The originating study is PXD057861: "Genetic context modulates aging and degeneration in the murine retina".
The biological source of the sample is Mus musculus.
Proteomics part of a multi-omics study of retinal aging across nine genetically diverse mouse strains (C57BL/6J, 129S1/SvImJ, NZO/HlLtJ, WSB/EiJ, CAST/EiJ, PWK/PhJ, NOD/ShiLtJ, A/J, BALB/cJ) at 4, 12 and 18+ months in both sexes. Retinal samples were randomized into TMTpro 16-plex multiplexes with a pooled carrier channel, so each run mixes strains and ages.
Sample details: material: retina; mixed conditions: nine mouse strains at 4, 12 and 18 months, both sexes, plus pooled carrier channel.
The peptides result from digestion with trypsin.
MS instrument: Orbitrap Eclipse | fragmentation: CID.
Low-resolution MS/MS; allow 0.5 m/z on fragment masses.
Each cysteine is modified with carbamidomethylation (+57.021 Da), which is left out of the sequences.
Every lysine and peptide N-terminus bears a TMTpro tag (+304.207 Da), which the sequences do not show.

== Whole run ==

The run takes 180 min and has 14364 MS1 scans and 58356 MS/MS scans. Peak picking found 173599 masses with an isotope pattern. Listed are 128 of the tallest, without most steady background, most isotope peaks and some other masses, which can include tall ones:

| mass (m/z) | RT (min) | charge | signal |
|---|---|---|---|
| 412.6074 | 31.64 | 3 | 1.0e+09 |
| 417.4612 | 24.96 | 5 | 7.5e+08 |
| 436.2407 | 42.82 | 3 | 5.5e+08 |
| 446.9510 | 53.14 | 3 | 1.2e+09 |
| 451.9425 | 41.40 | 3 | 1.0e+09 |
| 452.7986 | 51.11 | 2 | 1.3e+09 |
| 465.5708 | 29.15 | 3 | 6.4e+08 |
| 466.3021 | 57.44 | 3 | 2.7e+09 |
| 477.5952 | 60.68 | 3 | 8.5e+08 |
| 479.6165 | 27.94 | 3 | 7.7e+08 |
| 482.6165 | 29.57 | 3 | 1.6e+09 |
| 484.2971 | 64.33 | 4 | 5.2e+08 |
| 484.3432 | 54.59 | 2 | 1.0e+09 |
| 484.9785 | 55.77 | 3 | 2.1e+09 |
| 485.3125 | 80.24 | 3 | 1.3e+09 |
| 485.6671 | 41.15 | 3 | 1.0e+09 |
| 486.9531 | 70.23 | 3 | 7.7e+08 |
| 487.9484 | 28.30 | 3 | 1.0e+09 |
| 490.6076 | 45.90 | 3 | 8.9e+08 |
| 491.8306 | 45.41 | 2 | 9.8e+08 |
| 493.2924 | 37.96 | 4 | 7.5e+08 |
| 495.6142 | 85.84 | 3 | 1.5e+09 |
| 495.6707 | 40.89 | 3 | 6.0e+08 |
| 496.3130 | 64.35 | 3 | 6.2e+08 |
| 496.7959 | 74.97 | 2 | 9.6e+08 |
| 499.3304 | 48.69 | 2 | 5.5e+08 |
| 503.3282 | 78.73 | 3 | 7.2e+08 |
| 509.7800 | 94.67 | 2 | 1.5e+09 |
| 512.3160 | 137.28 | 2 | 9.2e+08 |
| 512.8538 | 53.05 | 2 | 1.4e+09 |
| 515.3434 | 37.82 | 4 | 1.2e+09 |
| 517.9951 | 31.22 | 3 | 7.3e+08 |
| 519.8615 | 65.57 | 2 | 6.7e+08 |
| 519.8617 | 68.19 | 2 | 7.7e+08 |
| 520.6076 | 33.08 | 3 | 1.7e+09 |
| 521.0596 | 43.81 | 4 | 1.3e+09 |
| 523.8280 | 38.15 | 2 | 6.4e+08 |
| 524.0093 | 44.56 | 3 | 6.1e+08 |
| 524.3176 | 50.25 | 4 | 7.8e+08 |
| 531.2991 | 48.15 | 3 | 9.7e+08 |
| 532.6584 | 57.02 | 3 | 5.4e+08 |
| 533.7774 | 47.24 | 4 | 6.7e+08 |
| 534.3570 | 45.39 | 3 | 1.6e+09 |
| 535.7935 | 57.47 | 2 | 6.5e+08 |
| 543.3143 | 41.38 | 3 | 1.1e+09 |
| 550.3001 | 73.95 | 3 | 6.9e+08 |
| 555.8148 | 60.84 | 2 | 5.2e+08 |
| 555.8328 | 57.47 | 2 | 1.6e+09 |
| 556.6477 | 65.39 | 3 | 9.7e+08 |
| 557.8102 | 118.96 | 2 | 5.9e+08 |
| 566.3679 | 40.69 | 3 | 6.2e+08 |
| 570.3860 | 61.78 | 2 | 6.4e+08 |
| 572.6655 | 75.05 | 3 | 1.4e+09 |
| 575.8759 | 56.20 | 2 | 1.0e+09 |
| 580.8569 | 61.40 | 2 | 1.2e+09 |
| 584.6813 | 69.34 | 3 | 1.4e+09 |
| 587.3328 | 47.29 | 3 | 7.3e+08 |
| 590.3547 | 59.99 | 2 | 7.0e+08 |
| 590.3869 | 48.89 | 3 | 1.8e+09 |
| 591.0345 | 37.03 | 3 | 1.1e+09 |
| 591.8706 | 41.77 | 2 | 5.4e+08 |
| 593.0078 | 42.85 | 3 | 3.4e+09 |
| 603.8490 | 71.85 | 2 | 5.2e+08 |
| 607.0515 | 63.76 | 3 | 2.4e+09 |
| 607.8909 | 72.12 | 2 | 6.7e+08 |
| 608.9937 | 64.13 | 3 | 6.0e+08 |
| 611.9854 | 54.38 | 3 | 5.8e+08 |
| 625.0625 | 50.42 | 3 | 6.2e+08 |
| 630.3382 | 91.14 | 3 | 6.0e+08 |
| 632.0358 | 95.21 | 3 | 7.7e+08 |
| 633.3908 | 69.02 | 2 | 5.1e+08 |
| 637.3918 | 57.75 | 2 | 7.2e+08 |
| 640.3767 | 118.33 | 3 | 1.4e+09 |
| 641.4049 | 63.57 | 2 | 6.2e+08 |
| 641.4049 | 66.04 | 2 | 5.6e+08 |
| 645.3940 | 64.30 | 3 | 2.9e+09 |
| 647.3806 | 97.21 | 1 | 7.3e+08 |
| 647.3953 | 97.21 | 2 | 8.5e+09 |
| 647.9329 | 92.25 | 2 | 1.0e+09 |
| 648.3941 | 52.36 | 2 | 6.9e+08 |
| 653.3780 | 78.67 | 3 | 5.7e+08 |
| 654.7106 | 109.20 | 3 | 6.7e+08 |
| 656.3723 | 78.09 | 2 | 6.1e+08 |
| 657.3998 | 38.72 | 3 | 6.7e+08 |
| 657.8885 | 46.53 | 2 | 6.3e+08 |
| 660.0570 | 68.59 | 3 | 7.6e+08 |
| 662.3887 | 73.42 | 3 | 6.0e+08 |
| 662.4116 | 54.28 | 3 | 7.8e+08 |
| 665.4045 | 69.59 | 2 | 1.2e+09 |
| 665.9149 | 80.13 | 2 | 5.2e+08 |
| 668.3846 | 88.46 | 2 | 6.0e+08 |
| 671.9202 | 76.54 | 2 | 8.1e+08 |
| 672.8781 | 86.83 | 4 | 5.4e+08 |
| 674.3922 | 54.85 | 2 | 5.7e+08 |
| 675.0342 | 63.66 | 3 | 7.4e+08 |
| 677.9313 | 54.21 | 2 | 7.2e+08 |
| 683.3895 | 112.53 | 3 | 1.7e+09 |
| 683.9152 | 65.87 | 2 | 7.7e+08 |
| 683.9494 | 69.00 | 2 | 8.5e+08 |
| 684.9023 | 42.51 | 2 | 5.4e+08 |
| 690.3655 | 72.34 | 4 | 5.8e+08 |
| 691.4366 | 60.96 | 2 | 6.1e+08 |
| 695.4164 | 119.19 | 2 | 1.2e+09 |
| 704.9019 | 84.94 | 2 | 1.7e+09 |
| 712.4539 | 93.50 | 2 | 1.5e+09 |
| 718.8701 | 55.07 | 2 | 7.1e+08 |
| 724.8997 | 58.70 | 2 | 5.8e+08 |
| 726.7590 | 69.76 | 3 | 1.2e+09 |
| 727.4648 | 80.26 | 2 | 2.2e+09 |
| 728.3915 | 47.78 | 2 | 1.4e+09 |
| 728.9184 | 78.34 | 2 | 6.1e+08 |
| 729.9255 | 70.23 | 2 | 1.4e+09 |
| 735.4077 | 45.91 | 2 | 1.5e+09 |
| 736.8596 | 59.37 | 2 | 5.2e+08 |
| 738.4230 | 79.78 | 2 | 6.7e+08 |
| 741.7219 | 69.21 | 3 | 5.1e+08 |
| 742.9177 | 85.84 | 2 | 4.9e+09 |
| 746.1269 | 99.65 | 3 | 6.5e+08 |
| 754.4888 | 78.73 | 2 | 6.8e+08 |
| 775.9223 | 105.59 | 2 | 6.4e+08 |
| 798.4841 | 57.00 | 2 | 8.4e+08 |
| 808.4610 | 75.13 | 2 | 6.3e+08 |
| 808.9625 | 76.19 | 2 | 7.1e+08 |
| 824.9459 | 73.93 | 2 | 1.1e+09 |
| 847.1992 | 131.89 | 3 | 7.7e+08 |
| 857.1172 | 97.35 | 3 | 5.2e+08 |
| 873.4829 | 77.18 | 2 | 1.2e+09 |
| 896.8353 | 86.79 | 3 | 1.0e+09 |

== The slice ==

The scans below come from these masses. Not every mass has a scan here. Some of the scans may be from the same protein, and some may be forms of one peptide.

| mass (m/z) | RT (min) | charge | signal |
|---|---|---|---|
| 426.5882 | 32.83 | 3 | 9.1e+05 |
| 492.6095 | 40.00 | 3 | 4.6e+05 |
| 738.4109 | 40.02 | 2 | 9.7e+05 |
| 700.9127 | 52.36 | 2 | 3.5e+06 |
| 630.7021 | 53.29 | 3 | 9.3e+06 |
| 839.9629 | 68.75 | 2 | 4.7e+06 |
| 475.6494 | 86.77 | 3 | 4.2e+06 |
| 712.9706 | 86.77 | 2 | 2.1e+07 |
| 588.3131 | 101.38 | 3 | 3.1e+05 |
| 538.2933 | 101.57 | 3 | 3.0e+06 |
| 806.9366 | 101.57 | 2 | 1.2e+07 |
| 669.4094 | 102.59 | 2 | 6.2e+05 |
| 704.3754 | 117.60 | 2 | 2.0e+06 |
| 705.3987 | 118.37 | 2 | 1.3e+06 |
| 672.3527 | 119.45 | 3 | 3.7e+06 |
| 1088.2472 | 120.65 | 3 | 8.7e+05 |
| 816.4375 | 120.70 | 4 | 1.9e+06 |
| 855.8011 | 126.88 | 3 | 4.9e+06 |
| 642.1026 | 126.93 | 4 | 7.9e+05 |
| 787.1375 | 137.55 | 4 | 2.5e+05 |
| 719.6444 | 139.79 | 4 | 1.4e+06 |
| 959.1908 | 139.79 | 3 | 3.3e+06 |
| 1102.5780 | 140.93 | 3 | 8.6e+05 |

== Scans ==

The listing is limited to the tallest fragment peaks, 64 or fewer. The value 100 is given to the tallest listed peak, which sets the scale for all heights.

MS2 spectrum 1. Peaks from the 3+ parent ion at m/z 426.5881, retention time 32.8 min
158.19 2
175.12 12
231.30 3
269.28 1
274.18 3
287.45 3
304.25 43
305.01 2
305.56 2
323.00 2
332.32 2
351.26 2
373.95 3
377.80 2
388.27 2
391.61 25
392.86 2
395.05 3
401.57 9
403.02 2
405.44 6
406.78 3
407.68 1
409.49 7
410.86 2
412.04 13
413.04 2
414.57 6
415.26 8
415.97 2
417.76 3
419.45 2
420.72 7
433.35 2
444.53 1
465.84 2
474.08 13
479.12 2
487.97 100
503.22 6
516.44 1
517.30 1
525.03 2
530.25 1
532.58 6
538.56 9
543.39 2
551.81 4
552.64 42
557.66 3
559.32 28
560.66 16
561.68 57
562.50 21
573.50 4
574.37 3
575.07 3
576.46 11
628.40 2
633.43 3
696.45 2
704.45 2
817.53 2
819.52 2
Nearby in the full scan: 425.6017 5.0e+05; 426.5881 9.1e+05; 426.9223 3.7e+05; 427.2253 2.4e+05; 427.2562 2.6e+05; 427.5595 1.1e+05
Ions assigned: 175.12 -> y1, 304.25 -> y2, 633.43 -> y5, 817.53 -> y7, 409.49 -> y7++, 231.30 -> b1++, 373.95 -> b4++, 487.97 -> b6++, 552.64 -> b7++, 415.26 -> y3-H2O
Match: RLATVEER
Reliability: secure
Lower-ranked matches: nothing close
Protein: SWI/SNF-related matrix-associated actin-dependent regulator of chromatin subfamily B member 1 (Smarcb1, Q9Z0H3)

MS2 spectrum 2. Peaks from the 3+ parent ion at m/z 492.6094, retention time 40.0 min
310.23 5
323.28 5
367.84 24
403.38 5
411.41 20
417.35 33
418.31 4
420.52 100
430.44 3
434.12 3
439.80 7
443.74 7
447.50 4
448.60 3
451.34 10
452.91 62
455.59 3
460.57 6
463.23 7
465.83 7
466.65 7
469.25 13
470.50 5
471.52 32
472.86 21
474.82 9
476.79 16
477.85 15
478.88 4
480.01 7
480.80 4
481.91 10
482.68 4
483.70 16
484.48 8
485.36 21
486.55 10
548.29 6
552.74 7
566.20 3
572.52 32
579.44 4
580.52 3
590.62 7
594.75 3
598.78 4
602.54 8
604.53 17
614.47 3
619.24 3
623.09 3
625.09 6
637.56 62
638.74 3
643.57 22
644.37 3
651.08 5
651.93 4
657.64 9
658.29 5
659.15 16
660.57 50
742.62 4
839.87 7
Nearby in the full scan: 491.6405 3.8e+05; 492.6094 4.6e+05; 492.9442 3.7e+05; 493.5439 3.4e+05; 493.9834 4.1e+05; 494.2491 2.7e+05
Ions assigned: 485.36 -> y4, 572.52 -> y5, 643.57 -> y6, 742.62 -> y7, 420.52 -> y8++, 637.56 -> b4, 417.35 -> b6++, 452.91 -> b7++, 411.41 -> y8-H2O++, 451.34 -> a2, 638.74 -> b4 isotope
Match: SSSAPVASPNVR
Reliability: secure
Lower-ranked matches: nothing close
Protein: Pyruvate carboxylase, mitochondrial (Pc, Q05920)

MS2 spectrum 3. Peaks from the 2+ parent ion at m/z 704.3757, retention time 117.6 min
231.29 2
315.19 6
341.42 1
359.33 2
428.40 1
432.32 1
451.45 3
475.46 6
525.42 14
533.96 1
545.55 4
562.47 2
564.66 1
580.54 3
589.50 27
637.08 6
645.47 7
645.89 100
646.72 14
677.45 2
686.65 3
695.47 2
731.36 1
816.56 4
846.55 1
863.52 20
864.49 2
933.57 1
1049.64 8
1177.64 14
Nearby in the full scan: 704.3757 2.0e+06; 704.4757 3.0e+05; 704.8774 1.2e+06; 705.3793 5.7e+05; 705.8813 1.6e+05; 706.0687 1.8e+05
Ions assigned: 231.29 -> y2, 359.33 -> y3, 545.55 -> y4, 475.46 -> b2, 562.47 -> b3, 677.45 -> b4, 863.52 -> b6, 1049.64 -> b7, 1177.64 -> b8, 695.47 -> prec-H2O++, 864.49 -> b6 isotope
Match: GLSDGEWQLV
Reliability: secure
Lower-ranked matches: nothing close
Protein: Myoglobin (Mb, P04247)

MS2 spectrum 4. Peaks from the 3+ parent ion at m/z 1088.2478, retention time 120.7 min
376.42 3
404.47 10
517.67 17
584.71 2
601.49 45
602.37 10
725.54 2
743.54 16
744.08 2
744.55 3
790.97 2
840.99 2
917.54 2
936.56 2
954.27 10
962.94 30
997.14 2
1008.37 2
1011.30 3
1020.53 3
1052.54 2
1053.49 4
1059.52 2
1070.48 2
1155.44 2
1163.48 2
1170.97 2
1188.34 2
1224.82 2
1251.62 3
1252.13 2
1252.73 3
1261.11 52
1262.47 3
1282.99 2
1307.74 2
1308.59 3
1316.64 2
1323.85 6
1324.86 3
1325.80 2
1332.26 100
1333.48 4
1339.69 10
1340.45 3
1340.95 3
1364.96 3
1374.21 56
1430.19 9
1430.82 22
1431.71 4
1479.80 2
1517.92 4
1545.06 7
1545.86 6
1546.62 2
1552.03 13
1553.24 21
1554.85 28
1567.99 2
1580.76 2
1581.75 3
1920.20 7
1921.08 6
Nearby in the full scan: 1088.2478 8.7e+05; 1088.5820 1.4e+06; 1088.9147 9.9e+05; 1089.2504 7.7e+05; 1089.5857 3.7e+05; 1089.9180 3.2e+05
Ions assigned: 601.49 -> y5, 962.94 -> y16++, 1261.11 -> y22++, 1430.19 -> y25++, 404.47 -> b1, 517.67 -> b2, 743.54 -> b4, 1224.82 -> b9, 1339.69 -> b10, 1545.06 -> b25++, 1307.74 -> y11-NH3, 1011.30 -> y17-H2O++, 1364.96 -> y24-H2O++, 376.42 -> a1, 954.27 -> y25+++ or y16-NH3++, 602.37 -> y5 isotope
Match: VLPEPPSAEDQLWTAPELLRDPSLER
Reliability: probable
Lower-ranked matches: nothing close
Protein: Retinal guanylyl cyclase 1 (Gucy2e, P52785)

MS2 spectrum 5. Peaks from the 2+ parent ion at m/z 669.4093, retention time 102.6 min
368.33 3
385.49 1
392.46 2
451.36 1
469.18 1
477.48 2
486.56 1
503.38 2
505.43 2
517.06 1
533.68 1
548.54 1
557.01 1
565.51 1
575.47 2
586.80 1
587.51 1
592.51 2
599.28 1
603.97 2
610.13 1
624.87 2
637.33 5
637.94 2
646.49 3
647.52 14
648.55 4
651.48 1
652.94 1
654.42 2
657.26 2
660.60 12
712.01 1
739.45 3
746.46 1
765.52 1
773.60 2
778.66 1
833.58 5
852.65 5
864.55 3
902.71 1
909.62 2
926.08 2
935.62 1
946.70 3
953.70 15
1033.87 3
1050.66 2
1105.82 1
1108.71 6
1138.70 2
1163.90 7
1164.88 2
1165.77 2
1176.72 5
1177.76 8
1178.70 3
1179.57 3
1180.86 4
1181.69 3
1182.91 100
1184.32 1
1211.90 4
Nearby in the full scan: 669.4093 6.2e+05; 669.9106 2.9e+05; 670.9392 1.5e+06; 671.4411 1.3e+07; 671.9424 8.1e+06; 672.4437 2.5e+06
Ions assigned: 833.58 -> y7, 946.70 -> y8, 392.46 -> b1, 505.43 -> b2, 592.51 -> b3, 739.45 -> b4, 852.65 -> b5, 953.70 -> b6, 1163.90 -> b8, 368.33 -> y3-NH3, 575.47 -> b3-NH3, 477.48 -> a2, 660.60 -> prec-H2O++, 1164.88 -> b8 isotope
Match: SLSFLTPLR
Reliability: secure
Lower-ranked matches: nothing close
Protein: Endophilin-B2 (Sh3glb2, Q8R3V5)

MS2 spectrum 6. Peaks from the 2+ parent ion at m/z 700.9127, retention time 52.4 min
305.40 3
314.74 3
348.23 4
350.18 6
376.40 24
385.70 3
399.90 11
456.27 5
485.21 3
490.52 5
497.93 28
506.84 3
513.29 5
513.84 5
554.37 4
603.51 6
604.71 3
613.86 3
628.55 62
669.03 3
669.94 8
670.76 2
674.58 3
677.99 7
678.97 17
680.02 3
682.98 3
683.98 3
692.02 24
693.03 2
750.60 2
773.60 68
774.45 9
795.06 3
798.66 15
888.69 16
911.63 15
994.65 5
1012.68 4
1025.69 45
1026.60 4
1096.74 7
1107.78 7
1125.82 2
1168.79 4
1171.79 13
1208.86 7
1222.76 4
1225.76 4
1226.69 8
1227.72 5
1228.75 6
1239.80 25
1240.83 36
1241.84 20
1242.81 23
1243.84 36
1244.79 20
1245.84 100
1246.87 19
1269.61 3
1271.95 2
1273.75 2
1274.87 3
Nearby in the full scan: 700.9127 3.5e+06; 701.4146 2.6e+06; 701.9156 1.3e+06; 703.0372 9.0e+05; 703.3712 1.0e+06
Ions assigned: 490.52 -> y4, 603.51 -> y5, 773.60 -> y7, 888.69 -> y8, 1025.69 -> y9, 376.40 -> b1, 628.55 -> b3, 798.66 -> b5, 399.90 -> b5++, 911.63 -> b6, 1012.68 -> b7, 1125.82 -> b8, 1226.69 -> b9, 994.65 -> b7-H2O, 497.93 -> b7-H2O++, 1107.78 -> b8-H2O, 1208.86 -> b9-H2O, 692.02 -> prec-H2O++, 604.71 -> y5 isotope, 774.45 -> y7 isotope, 1026.60 -> y9 isotope, 1227.72 -> b9 isotope
Match: AHDAVLTLTR
Reliability: secure
Lower-ranked matches: nothing close
Protein: Retinal guanylyl cyclase 1 (Gucy2e, P52785)

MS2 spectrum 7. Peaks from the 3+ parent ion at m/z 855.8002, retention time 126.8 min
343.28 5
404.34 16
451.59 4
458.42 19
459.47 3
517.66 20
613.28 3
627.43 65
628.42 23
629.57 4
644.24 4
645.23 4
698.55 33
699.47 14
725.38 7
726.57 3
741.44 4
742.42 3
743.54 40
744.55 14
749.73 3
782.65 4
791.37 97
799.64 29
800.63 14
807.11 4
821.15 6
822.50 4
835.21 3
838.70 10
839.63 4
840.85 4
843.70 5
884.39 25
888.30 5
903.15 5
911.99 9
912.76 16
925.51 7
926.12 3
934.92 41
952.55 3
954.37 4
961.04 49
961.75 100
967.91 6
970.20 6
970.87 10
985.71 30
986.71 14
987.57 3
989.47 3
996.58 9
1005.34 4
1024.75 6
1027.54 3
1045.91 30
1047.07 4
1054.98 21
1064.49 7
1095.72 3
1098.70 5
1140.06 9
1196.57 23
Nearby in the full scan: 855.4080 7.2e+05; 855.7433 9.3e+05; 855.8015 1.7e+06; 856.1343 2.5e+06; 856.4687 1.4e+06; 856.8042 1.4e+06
Relative to scan 4, this peptide measures about 697.34 Da lighter. Shared peaks include that scan's b1, b2 and b4. Shifted by that mass, divided by the ion's charge: that scan's b25++ to 1196.57 (b19++ here), y22++ to 911.99 (y16++ here).
Ions assigned: 627.43 -> y5, 698.55 -> y6, 799.64 -> y7, 985.71 -> y8, 1098.70 -> y9, 911.99 -> y16++, 404.34 -> b1, 517.66 -> b2, 743.54 -> b4, 1024.75 -> b7, 1095.72 -> b8, 791.37 -> b12++, 884.39 -> b13++, 934.92 -> b14++, 970.20 -> b15++, 1140.06 -> b18++, 1196.57 -> b19++, 961.04 -> b15-H2O++, 628.42 -> y5 isotope, 699.47 -> y6 isotope, 744.55 -> b4 isotope, 800.63 -> y7 isotope, 986.71 -> y8 isotope
Match: VLPEPPSAEDQLWTAPELLR
Reliability: secure
Lower-ranked matches: nothing close
Protein: Retinal guanylyl cyclase 1 (Gucy2e, P52785)

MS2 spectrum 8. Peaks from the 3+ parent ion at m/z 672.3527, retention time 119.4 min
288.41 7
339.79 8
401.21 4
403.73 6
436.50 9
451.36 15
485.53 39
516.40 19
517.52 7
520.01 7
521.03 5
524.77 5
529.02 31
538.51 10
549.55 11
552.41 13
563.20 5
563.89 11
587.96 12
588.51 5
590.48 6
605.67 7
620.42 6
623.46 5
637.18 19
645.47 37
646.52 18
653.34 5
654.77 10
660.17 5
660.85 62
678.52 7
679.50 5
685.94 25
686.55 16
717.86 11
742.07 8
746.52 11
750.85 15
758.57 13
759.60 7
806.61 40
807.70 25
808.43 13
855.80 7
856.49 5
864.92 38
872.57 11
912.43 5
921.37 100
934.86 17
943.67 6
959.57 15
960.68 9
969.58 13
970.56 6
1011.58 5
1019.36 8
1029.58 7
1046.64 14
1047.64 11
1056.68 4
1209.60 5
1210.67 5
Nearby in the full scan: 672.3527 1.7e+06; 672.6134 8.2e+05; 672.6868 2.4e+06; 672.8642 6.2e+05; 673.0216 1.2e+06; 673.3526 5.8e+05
Ions assigned: 288.41 -> y2, 516.40 -> y4, 645.47 -> y5, 758.57 -> y6, 872.57 -> y7, 959.57 -> y8, 1046.64 -> y9, 1209.60 -> y10, 605.67 -> y10++, 549.55 -> b2, 678.52 -> b3, 339.79 -> b3++, 806.61 -> b4, 969.58 -> b5, 485.53 -> b5++, 1056.68 -> b6, 529.02 -> b6++, 685.94 -> b9++, 750.85 -> b10++, 864.92 -> b12++, 921.37 -> b13++, 1029.58 -> y9-NH3, 620.42 -> b8-H2O++, 517.52 -> y4 isotope, 646.52 -> y5 isotope, 759.60 -> y6 isotope, 807.70 -> b4 isotope, 960.68 -> y8 isotope, 970.56 -> b5 isotope, 1047.64 -> y9 isotope, 1210.67 -> y10 isotope
Match: MLEQYSSNLEDLIR
Reliability: secure
Lower-ranked matches: nothing close
Protein: Retinal guanylyl cyclase 1 (Gucy2e, P52785) (or a close relative)

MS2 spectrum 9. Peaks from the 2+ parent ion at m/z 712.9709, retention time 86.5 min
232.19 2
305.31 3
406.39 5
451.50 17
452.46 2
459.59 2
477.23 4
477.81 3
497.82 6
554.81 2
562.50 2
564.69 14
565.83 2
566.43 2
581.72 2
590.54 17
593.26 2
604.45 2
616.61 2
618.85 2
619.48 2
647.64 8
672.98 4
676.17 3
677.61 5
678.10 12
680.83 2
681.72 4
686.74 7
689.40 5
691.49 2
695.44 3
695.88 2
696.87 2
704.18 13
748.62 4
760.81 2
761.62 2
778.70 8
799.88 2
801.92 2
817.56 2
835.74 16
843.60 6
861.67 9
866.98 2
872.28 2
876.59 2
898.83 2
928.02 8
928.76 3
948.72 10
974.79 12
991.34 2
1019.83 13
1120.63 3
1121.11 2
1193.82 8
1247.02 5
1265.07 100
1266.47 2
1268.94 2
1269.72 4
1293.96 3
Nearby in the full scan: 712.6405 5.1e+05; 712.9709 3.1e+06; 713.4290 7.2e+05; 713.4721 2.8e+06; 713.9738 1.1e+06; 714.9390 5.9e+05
Ions assigned: 451.50 -> y1, 564.69 -> y2, 677.61 -> y3, 778.70 -> y4, 835.74 -> y5, 948.72 -> y6, 1019.83 -> y7, 406.39 -> b1, 590.54 -> b3, 647.64 -> b4, 748.62 -> b5, 861.67 -> b6, 974.79 -> b7, 843.60 -> b6-H2O, 562.50 -> a3, 619.48 -> a4, 704.18 -> prec-H2O++, 452.46 -> y1 isotope, 565.83 -> y2 isotope
Match: TALGTILK
Reliability: secure
Lower-ranked matches: nothing close
Protein: Myoglobin (Mb, P04247)

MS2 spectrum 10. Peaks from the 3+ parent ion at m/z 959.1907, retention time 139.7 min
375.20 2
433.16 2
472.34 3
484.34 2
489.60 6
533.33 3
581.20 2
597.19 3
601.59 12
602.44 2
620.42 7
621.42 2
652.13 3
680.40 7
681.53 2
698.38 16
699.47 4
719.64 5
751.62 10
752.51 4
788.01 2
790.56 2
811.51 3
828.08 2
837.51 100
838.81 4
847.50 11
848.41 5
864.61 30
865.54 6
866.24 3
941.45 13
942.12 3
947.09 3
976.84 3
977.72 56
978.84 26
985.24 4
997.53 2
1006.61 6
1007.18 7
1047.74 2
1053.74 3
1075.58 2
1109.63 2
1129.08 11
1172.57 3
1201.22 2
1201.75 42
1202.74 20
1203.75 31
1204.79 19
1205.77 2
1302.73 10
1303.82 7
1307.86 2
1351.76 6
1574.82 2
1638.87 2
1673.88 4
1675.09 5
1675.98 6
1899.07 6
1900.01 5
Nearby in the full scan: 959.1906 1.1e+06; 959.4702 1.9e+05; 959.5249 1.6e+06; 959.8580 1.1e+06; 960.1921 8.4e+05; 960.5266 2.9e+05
Ions assigned: 375.20 -> y3, 533.33 -> y5, 620.42 -> y6, 790.56 -> y8, 847.50 -> y9, 1047.74 -> y11, 1201.75 -> y13, 601.59 -> y13++, 1302.73 -> y14, 652.13 -> y14++, 1899.07 -> y19, 680.40 -> b3, 751.62 -> b4, 864.61 -> b5, 977.72 -> b6, 1203.75 -> b8, 1129.08 -> b19++, 1307.86 -> b23++, 941.45 -> y19-H2O++ or y19-NH3++, 621.42 -> y6 isotope, 681.53 -> b3 isotope, 752.51 -> b4 isotope, 848.41 -> y9 isotope, 865.54 -> b5 isotope, 978.84 -> b6 isotope, 1202.74 -> y13 isotope, 1204.79 -> b8 isotope, 1303.82 -> y14 isotope, 1900.01 -> y19 isotope
Match: FEVALLPEPCLTPGSLGAVSSALSR
Reliability: secure
Lower-ranked matches: nothing close
Protein: Retinal guanylyl cyclase 1 (Gucy2e, P52785)

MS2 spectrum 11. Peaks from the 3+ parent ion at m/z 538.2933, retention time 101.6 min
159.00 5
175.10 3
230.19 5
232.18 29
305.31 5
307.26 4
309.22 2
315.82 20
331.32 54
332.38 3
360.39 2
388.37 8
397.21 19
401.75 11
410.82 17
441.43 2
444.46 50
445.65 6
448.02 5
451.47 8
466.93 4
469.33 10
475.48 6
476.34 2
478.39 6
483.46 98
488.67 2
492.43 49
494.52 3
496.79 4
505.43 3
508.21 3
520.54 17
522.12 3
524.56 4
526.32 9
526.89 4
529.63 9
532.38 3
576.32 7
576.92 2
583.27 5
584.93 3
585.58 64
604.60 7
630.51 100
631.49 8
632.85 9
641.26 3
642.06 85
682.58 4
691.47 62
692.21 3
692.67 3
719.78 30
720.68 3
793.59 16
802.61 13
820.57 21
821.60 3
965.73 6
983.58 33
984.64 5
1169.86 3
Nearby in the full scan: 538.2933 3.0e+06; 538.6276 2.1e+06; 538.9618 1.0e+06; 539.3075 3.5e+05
Ions assigned: 232.18 -> y2, 331.32 -> y3, 444.46 -> y4, 630.51 -> y5, 315.82 -> y5++, 793.59 -> y6, 397.21 -> y6++, 448.02 -> y7++, 505.43 -> y8++, 475.48 -> b2, 604.60 -> b3, 820.57 -> b5, 410.82 -> b5++, 983.58 -> b6, 492.43 -> b6++, 585.58 -> b7++, 642.06 -> b8++, 691.47 -> b9++, 719.78 -> b10++, 802.61 -> b5-H2O, 401.75 -> b5-H2O++, 483.46 -> b6-H2O++, 632.85 -> b8-H2O++, 682.58 -> b9-H2O++, 445.65 -> y4 isotope, 476.34 -> b2 isotope, 631.49 -> y5 isotope, 821.60 -> b5 isotope, 984.64 -> b6 isotope
Match: GIEDTYWLVGR
Reliability: secure
Lower-ranked matches: nothing close
Protein: Retinal guanylyl cyclase 1 (Gucy2e, P52785)

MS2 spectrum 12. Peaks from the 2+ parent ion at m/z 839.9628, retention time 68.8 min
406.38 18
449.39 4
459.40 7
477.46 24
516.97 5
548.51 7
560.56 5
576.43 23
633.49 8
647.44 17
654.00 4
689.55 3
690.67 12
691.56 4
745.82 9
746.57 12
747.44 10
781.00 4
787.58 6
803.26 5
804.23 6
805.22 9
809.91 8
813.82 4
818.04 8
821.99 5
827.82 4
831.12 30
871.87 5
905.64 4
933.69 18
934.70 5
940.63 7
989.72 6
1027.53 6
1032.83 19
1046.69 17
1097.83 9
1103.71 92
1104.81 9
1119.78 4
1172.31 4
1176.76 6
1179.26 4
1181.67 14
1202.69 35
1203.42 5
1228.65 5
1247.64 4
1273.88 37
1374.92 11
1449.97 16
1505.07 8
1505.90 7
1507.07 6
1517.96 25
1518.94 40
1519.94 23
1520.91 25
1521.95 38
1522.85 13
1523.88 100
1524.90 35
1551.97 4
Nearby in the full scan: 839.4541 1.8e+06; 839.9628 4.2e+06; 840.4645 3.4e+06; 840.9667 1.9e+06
Ions assigned: 560.56 -> y6, 647.44 -> y7, 746.57 -> y8, 989.72 -> y10, 1046.69 -> y11, 1103.71 -> y12, 1202.69 -> y13, 1273.88 -> y14, 406.38 -> b1, 477.46 -> b2, 576.43 -> b3, 633.49 -> b4, 690.67 -> b5, 933.69 -> b7, 1032.83 -> b8, 1119.78 -> b9, 1176.76 -> b10, 1247.64 -> b11, 1505.07 -> b14, 459.40 -> b2-H2O, 449.39 -> a2, 548.51 -> a3, 905.64 -> a7, 831.12 -> prec-H2O++, 691.56 -> b5 isotope, 934.70 -> b7 isotope, 1104.81 -> y12 isotope, 1505.90 -> b14 isotope
Match: TAVGGGWVSGASVAR
Reliability: secure
Lower-ranked matches: nothing close
Protein: Retinal guanylyl cyclase 1 (Gucy2e, P52785)

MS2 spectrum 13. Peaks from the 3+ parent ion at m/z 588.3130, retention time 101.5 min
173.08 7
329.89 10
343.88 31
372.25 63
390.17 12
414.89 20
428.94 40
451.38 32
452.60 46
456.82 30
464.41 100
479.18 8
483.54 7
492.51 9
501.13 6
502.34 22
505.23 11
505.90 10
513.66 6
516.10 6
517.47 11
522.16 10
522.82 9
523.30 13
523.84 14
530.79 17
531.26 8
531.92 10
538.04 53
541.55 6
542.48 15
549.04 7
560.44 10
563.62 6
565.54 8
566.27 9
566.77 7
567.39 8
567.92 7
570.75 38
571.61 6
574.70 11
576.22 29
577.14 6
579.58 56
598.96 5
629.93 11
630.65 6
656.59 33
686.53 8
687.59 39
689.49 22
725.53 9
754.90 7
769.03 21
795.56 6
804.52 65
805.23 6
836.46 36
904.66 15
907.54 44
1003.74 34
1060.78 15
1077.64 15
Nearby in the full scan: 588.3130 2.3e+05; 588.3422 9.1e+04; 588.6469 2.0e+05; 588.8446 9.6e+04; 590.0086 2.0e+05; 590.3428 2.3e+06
Ions assigned: 390.17 -> y3, 505.23 -> y4, 576.22 -> y5, 689.49 -> y6, 836.46 -> y7, 907.54 -> y8, 1077.64 -> y10, 656.59 -> y12++, 686.53 -> b3, 343.88 -> b3++, 428.94 -> b5++, 464.41 -> b6++, 538.04 -> b7++, 629.93 -> b9++, 687.59 -> b10++, 769.03 -> b11++, 804.52 -> b12++, 598.96 -> y11-H2O++, 725.53 -> b4-H2O, 795.56 -> b12-H2O++, 372.25 -> y3-H2O or b4++, 577.14 -> y5 isotope
Match: FPHGIAFLADYAH
Reliability: secure
Lower-ranked matches: nothing close
Protein: Alpha-N-acetylgalactosaminidase (Naga, Q9QWR8)

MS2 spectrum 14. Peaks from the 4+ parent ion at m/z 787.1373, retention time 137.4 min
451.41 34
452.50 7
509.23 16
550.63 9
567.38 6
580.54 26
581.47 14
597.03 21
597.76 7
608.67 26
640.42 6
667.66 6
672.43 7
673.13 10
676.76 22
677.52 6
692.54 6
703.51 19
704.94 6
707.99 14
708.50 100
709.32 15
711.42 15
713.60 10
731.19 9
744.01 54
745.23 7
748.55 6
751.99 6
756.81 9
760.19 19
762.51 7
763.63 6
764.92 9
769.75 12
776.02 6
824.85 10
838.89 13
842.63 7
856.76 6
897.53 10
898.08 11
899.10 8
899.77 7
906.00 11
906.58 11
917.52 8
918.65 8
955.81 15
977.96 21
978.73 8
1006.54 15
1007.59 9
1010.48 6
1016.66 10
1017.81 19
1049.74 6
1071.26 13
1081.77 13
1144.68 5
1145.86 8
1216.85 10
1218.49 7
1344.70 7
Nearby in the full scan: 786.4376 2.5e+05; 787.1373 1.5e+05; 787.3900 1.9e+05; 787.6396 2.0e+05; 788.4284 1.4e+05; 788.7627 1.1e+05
Ions assigned: 451.41 -> y1, 580.54 -> y2, 711.42 -> y3, 897.53 -> y13++, 977.96 -> y14++, 692.54 -> b4, 1006.54 -> b7, 838.89 -> b12++, 1144.68 -> b18-H2O++, 452.50 -> y1 isotope, 1007.59 -> b7 isotope
Match: NTGDADQWCPLLETLTDAEMEK
Reliability: probable
Lower-ranked matches: nothing close
Protein: SWI/SNF-related matrix-associated actin-dependent regulator of chromatin subfamily B member 1 (Smarcb1, Q9Z0H3)

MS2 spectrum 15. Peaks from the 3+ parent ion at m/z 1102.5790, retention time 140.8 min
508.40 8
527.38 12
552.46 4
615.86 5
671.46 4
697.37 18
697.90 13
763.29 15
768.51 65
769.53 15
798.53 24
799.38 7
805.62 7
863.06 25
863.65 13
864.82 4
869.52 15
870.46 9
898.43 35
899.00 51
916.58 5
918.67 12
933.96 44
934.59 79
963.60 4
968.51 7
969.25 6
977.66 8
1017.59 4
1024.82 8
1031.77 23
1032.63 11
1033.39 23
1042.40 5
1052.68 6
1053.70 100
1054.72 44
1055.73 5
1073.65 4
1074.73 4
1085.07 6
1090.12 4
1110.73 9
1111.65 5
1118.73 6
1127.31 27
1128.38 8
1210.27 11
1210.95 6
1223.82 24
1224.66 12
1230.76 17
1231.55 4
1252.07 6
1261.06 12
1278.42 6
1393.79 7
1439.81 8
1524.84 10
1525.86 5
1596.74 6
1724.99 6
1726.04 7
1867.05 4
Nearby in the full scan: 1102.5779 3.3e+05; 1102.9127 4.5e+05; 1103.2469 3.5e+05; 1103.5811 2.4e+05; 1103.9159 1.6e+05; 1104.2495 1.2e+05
Ions assigned: 508.40 -> y2, 671.46 -> y3, 768.51 -> y4, 869.52 -> y5, 1053.70 -> y7, 527.38 -> y7++, 1110.73 -> y8, 1223.82 -> y9, 1439.81 -> y11, 805.62 -> b5, 918.67 -> b6, 1031.77 -> b7, 1230.76 -> b9, 1393.79 -> b10, 1524.84 -> b11, 763.29 -> b11++, 798.53 -> b12++, 1724.99 -> b13, 863.06 -> b13++, 898.43 -> b14++, 1867.05 -> b15, 933.96 -> b15++, 977.66 -> b16++, 1127.31 -> b19++, 1033.39 -> b17-H2O++, 1210.27 -> b21-H2O++, 769.53 -> y4 isotope, 870.46 -> y5 isotope, 1032.63 -> b7 isotope, 1054.72 -> y7 isotope, 1111.65 -> y8 isotope, 1224.66 -> y9 isotope, 1525.86 -> b11 isotope, 1726.04 -> b13 isotope
Match: VTNGELLAQYMAEAASELGPSTPYGK
Reliability: secure
Lower-ranked matches: nothing close
Protein: Endophilin-B2 (Sh3glb2, Q8R3V5)

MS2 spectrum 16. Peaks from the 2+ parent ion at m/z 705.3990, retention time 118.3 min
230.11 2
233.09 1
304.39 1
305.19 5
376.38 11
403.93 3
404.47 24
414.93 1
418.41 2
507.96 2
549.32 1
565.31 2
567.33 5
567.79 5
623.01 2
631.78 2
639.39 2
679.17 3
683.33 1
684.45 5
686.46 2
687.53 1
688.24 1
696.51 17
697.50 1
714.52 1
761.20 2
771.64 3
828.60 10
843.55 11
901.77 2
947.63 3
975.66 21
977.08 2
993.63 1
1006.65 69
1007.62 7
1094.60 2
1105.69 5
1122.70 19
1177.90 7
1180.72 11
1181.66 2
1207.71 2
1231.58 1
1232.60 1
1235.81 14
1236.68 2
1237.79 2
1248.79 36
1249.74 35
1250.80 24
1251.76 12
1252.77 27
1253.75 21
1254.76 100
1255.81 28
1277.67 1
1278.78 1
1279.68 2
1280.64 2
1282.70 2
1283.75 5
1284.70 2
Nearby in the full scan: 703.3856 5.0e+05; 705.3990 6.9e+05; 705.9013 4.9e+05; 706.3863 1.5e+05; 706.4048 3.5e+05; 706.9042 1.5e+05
Ions assigned: 843.55 -> y7, 1006.65 -> y8, 404.47 -> b1, 567.33 -> b2, 771.64 -> b4, 828.60 -> b5, 975.66 -> b6, 1122.70 -> b7, 1235.81 -> b8, 418.41 -> y3-NH3, 1105.69 -> b7-NH3, 376.38 -> a1, 947.63 -> a6, 696.51 -> y6 or b3-H2O, 1007.62 -> y8 isotope, 1236.68 -> b8 isotope
Match: VYFGGFFIR
Reliability: secure
Lower-ranked matches: nothing close
Protein: 4'-phosphopantetheine phosphatase (Pank4, Q80YV4)

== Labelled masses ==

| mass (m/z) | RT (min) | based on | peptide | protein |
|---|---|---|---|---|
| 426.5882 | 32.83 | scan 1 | RLATVEER | Smarcb1 |
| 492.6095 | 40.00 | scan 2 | SSSAPVASPNVR | Pc |
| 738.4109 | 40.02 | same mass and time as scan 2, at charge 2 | SSSAPVASPNVR | Pc |
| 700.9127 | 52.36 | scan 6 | AHDAVLTLTR | Gucy2e |
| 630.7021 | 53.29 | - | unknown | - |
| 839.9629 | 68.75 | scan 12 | TAVGGGWVSGASVAR | Gucy2e |
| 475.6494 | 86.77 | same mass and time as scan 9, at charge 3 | TALGTILK | Mb |
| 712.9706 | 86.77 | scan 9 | TALGTILK | Mb |
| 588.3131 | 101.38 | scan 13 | FPHGIAFLADYAH | Naga |
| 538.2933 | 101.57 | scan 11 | GIEDTYWLVGR | Gucy2e |
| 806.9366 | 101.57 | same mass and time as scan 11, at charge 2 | GIEDTYWLVGR | Gucy2e |
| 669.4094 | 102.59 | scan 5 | SLSFLTPLR | Sh3glb2 |
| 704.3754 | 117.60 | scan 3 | GLSDGEWQLV | Mb |
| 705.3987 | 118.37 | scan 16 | VYFGGFFIR | Pank4 |
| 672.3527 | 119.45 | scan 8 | MLEQYSSNLEDLIR | Gucy2e (or a close relative) |
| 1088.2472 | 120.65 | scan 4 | VLPEPPSAEDQLWTAPELLRDPSLER | Gucy2e |
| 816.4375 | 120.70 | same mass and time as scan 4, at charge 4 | VLPEPPSAEDQLWTAPELLRDPSLER | Gucy2e |
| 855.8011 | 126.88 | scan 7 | VLPEPPSAEDQLWTAPELLR | Gucy2e |
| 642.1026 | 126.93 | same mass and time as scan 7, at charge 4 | VLPEPPSAEDQLWTAPELLR | Gucy2e |
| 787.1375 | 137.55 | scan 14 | NTGDADQWCPLLETLTDAEMEK | Smarcb1 |
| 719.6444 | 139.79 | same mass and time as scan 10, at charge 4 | FEVALLPEPCLTPGSLGAVSSALSR | Gucy2e |
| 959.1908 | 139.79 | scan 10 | FEVALLPEPCLTPGSLGAVSSALSR | Gucy2e |
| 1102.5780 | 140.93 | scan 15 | VTNGELLAQYMAEAASELGPSTPYGK | Sh3glb2 |

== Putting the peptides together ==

- Scans 1 and 14: 2 peptides of SWI/SNF-related matrix-associated actin-dependent regulator of chromatin subfamily B member 1 (Smarcb1, Q9Z0H3). These scans cover residues 53-60 and 342-363 of its 385 residues.
- Scans 3 and 9: 2 peptides of Myoglobin (Mb, P04247). These scans cover residues 2-11 and 71-78 of its 154 residues.
- Scans 4, 6, 7, 8, 10, 11 and 12: 7 peptides of Retinal guanylyl cyclase 1 (Gucy2e, P52785). These scans cover residues 99-123, 307-316, 369-383, 699-724, 826-839 and 1052-1062 of its 1108 residues. 1 of the peptides could also come from a close relative.
- Scans 5 and 15: 2 peptides of Endophilin-B2 (Sh3glb2, Q8R3V5). These scans cover residues 88-113 and 137-145 of its 400 residues.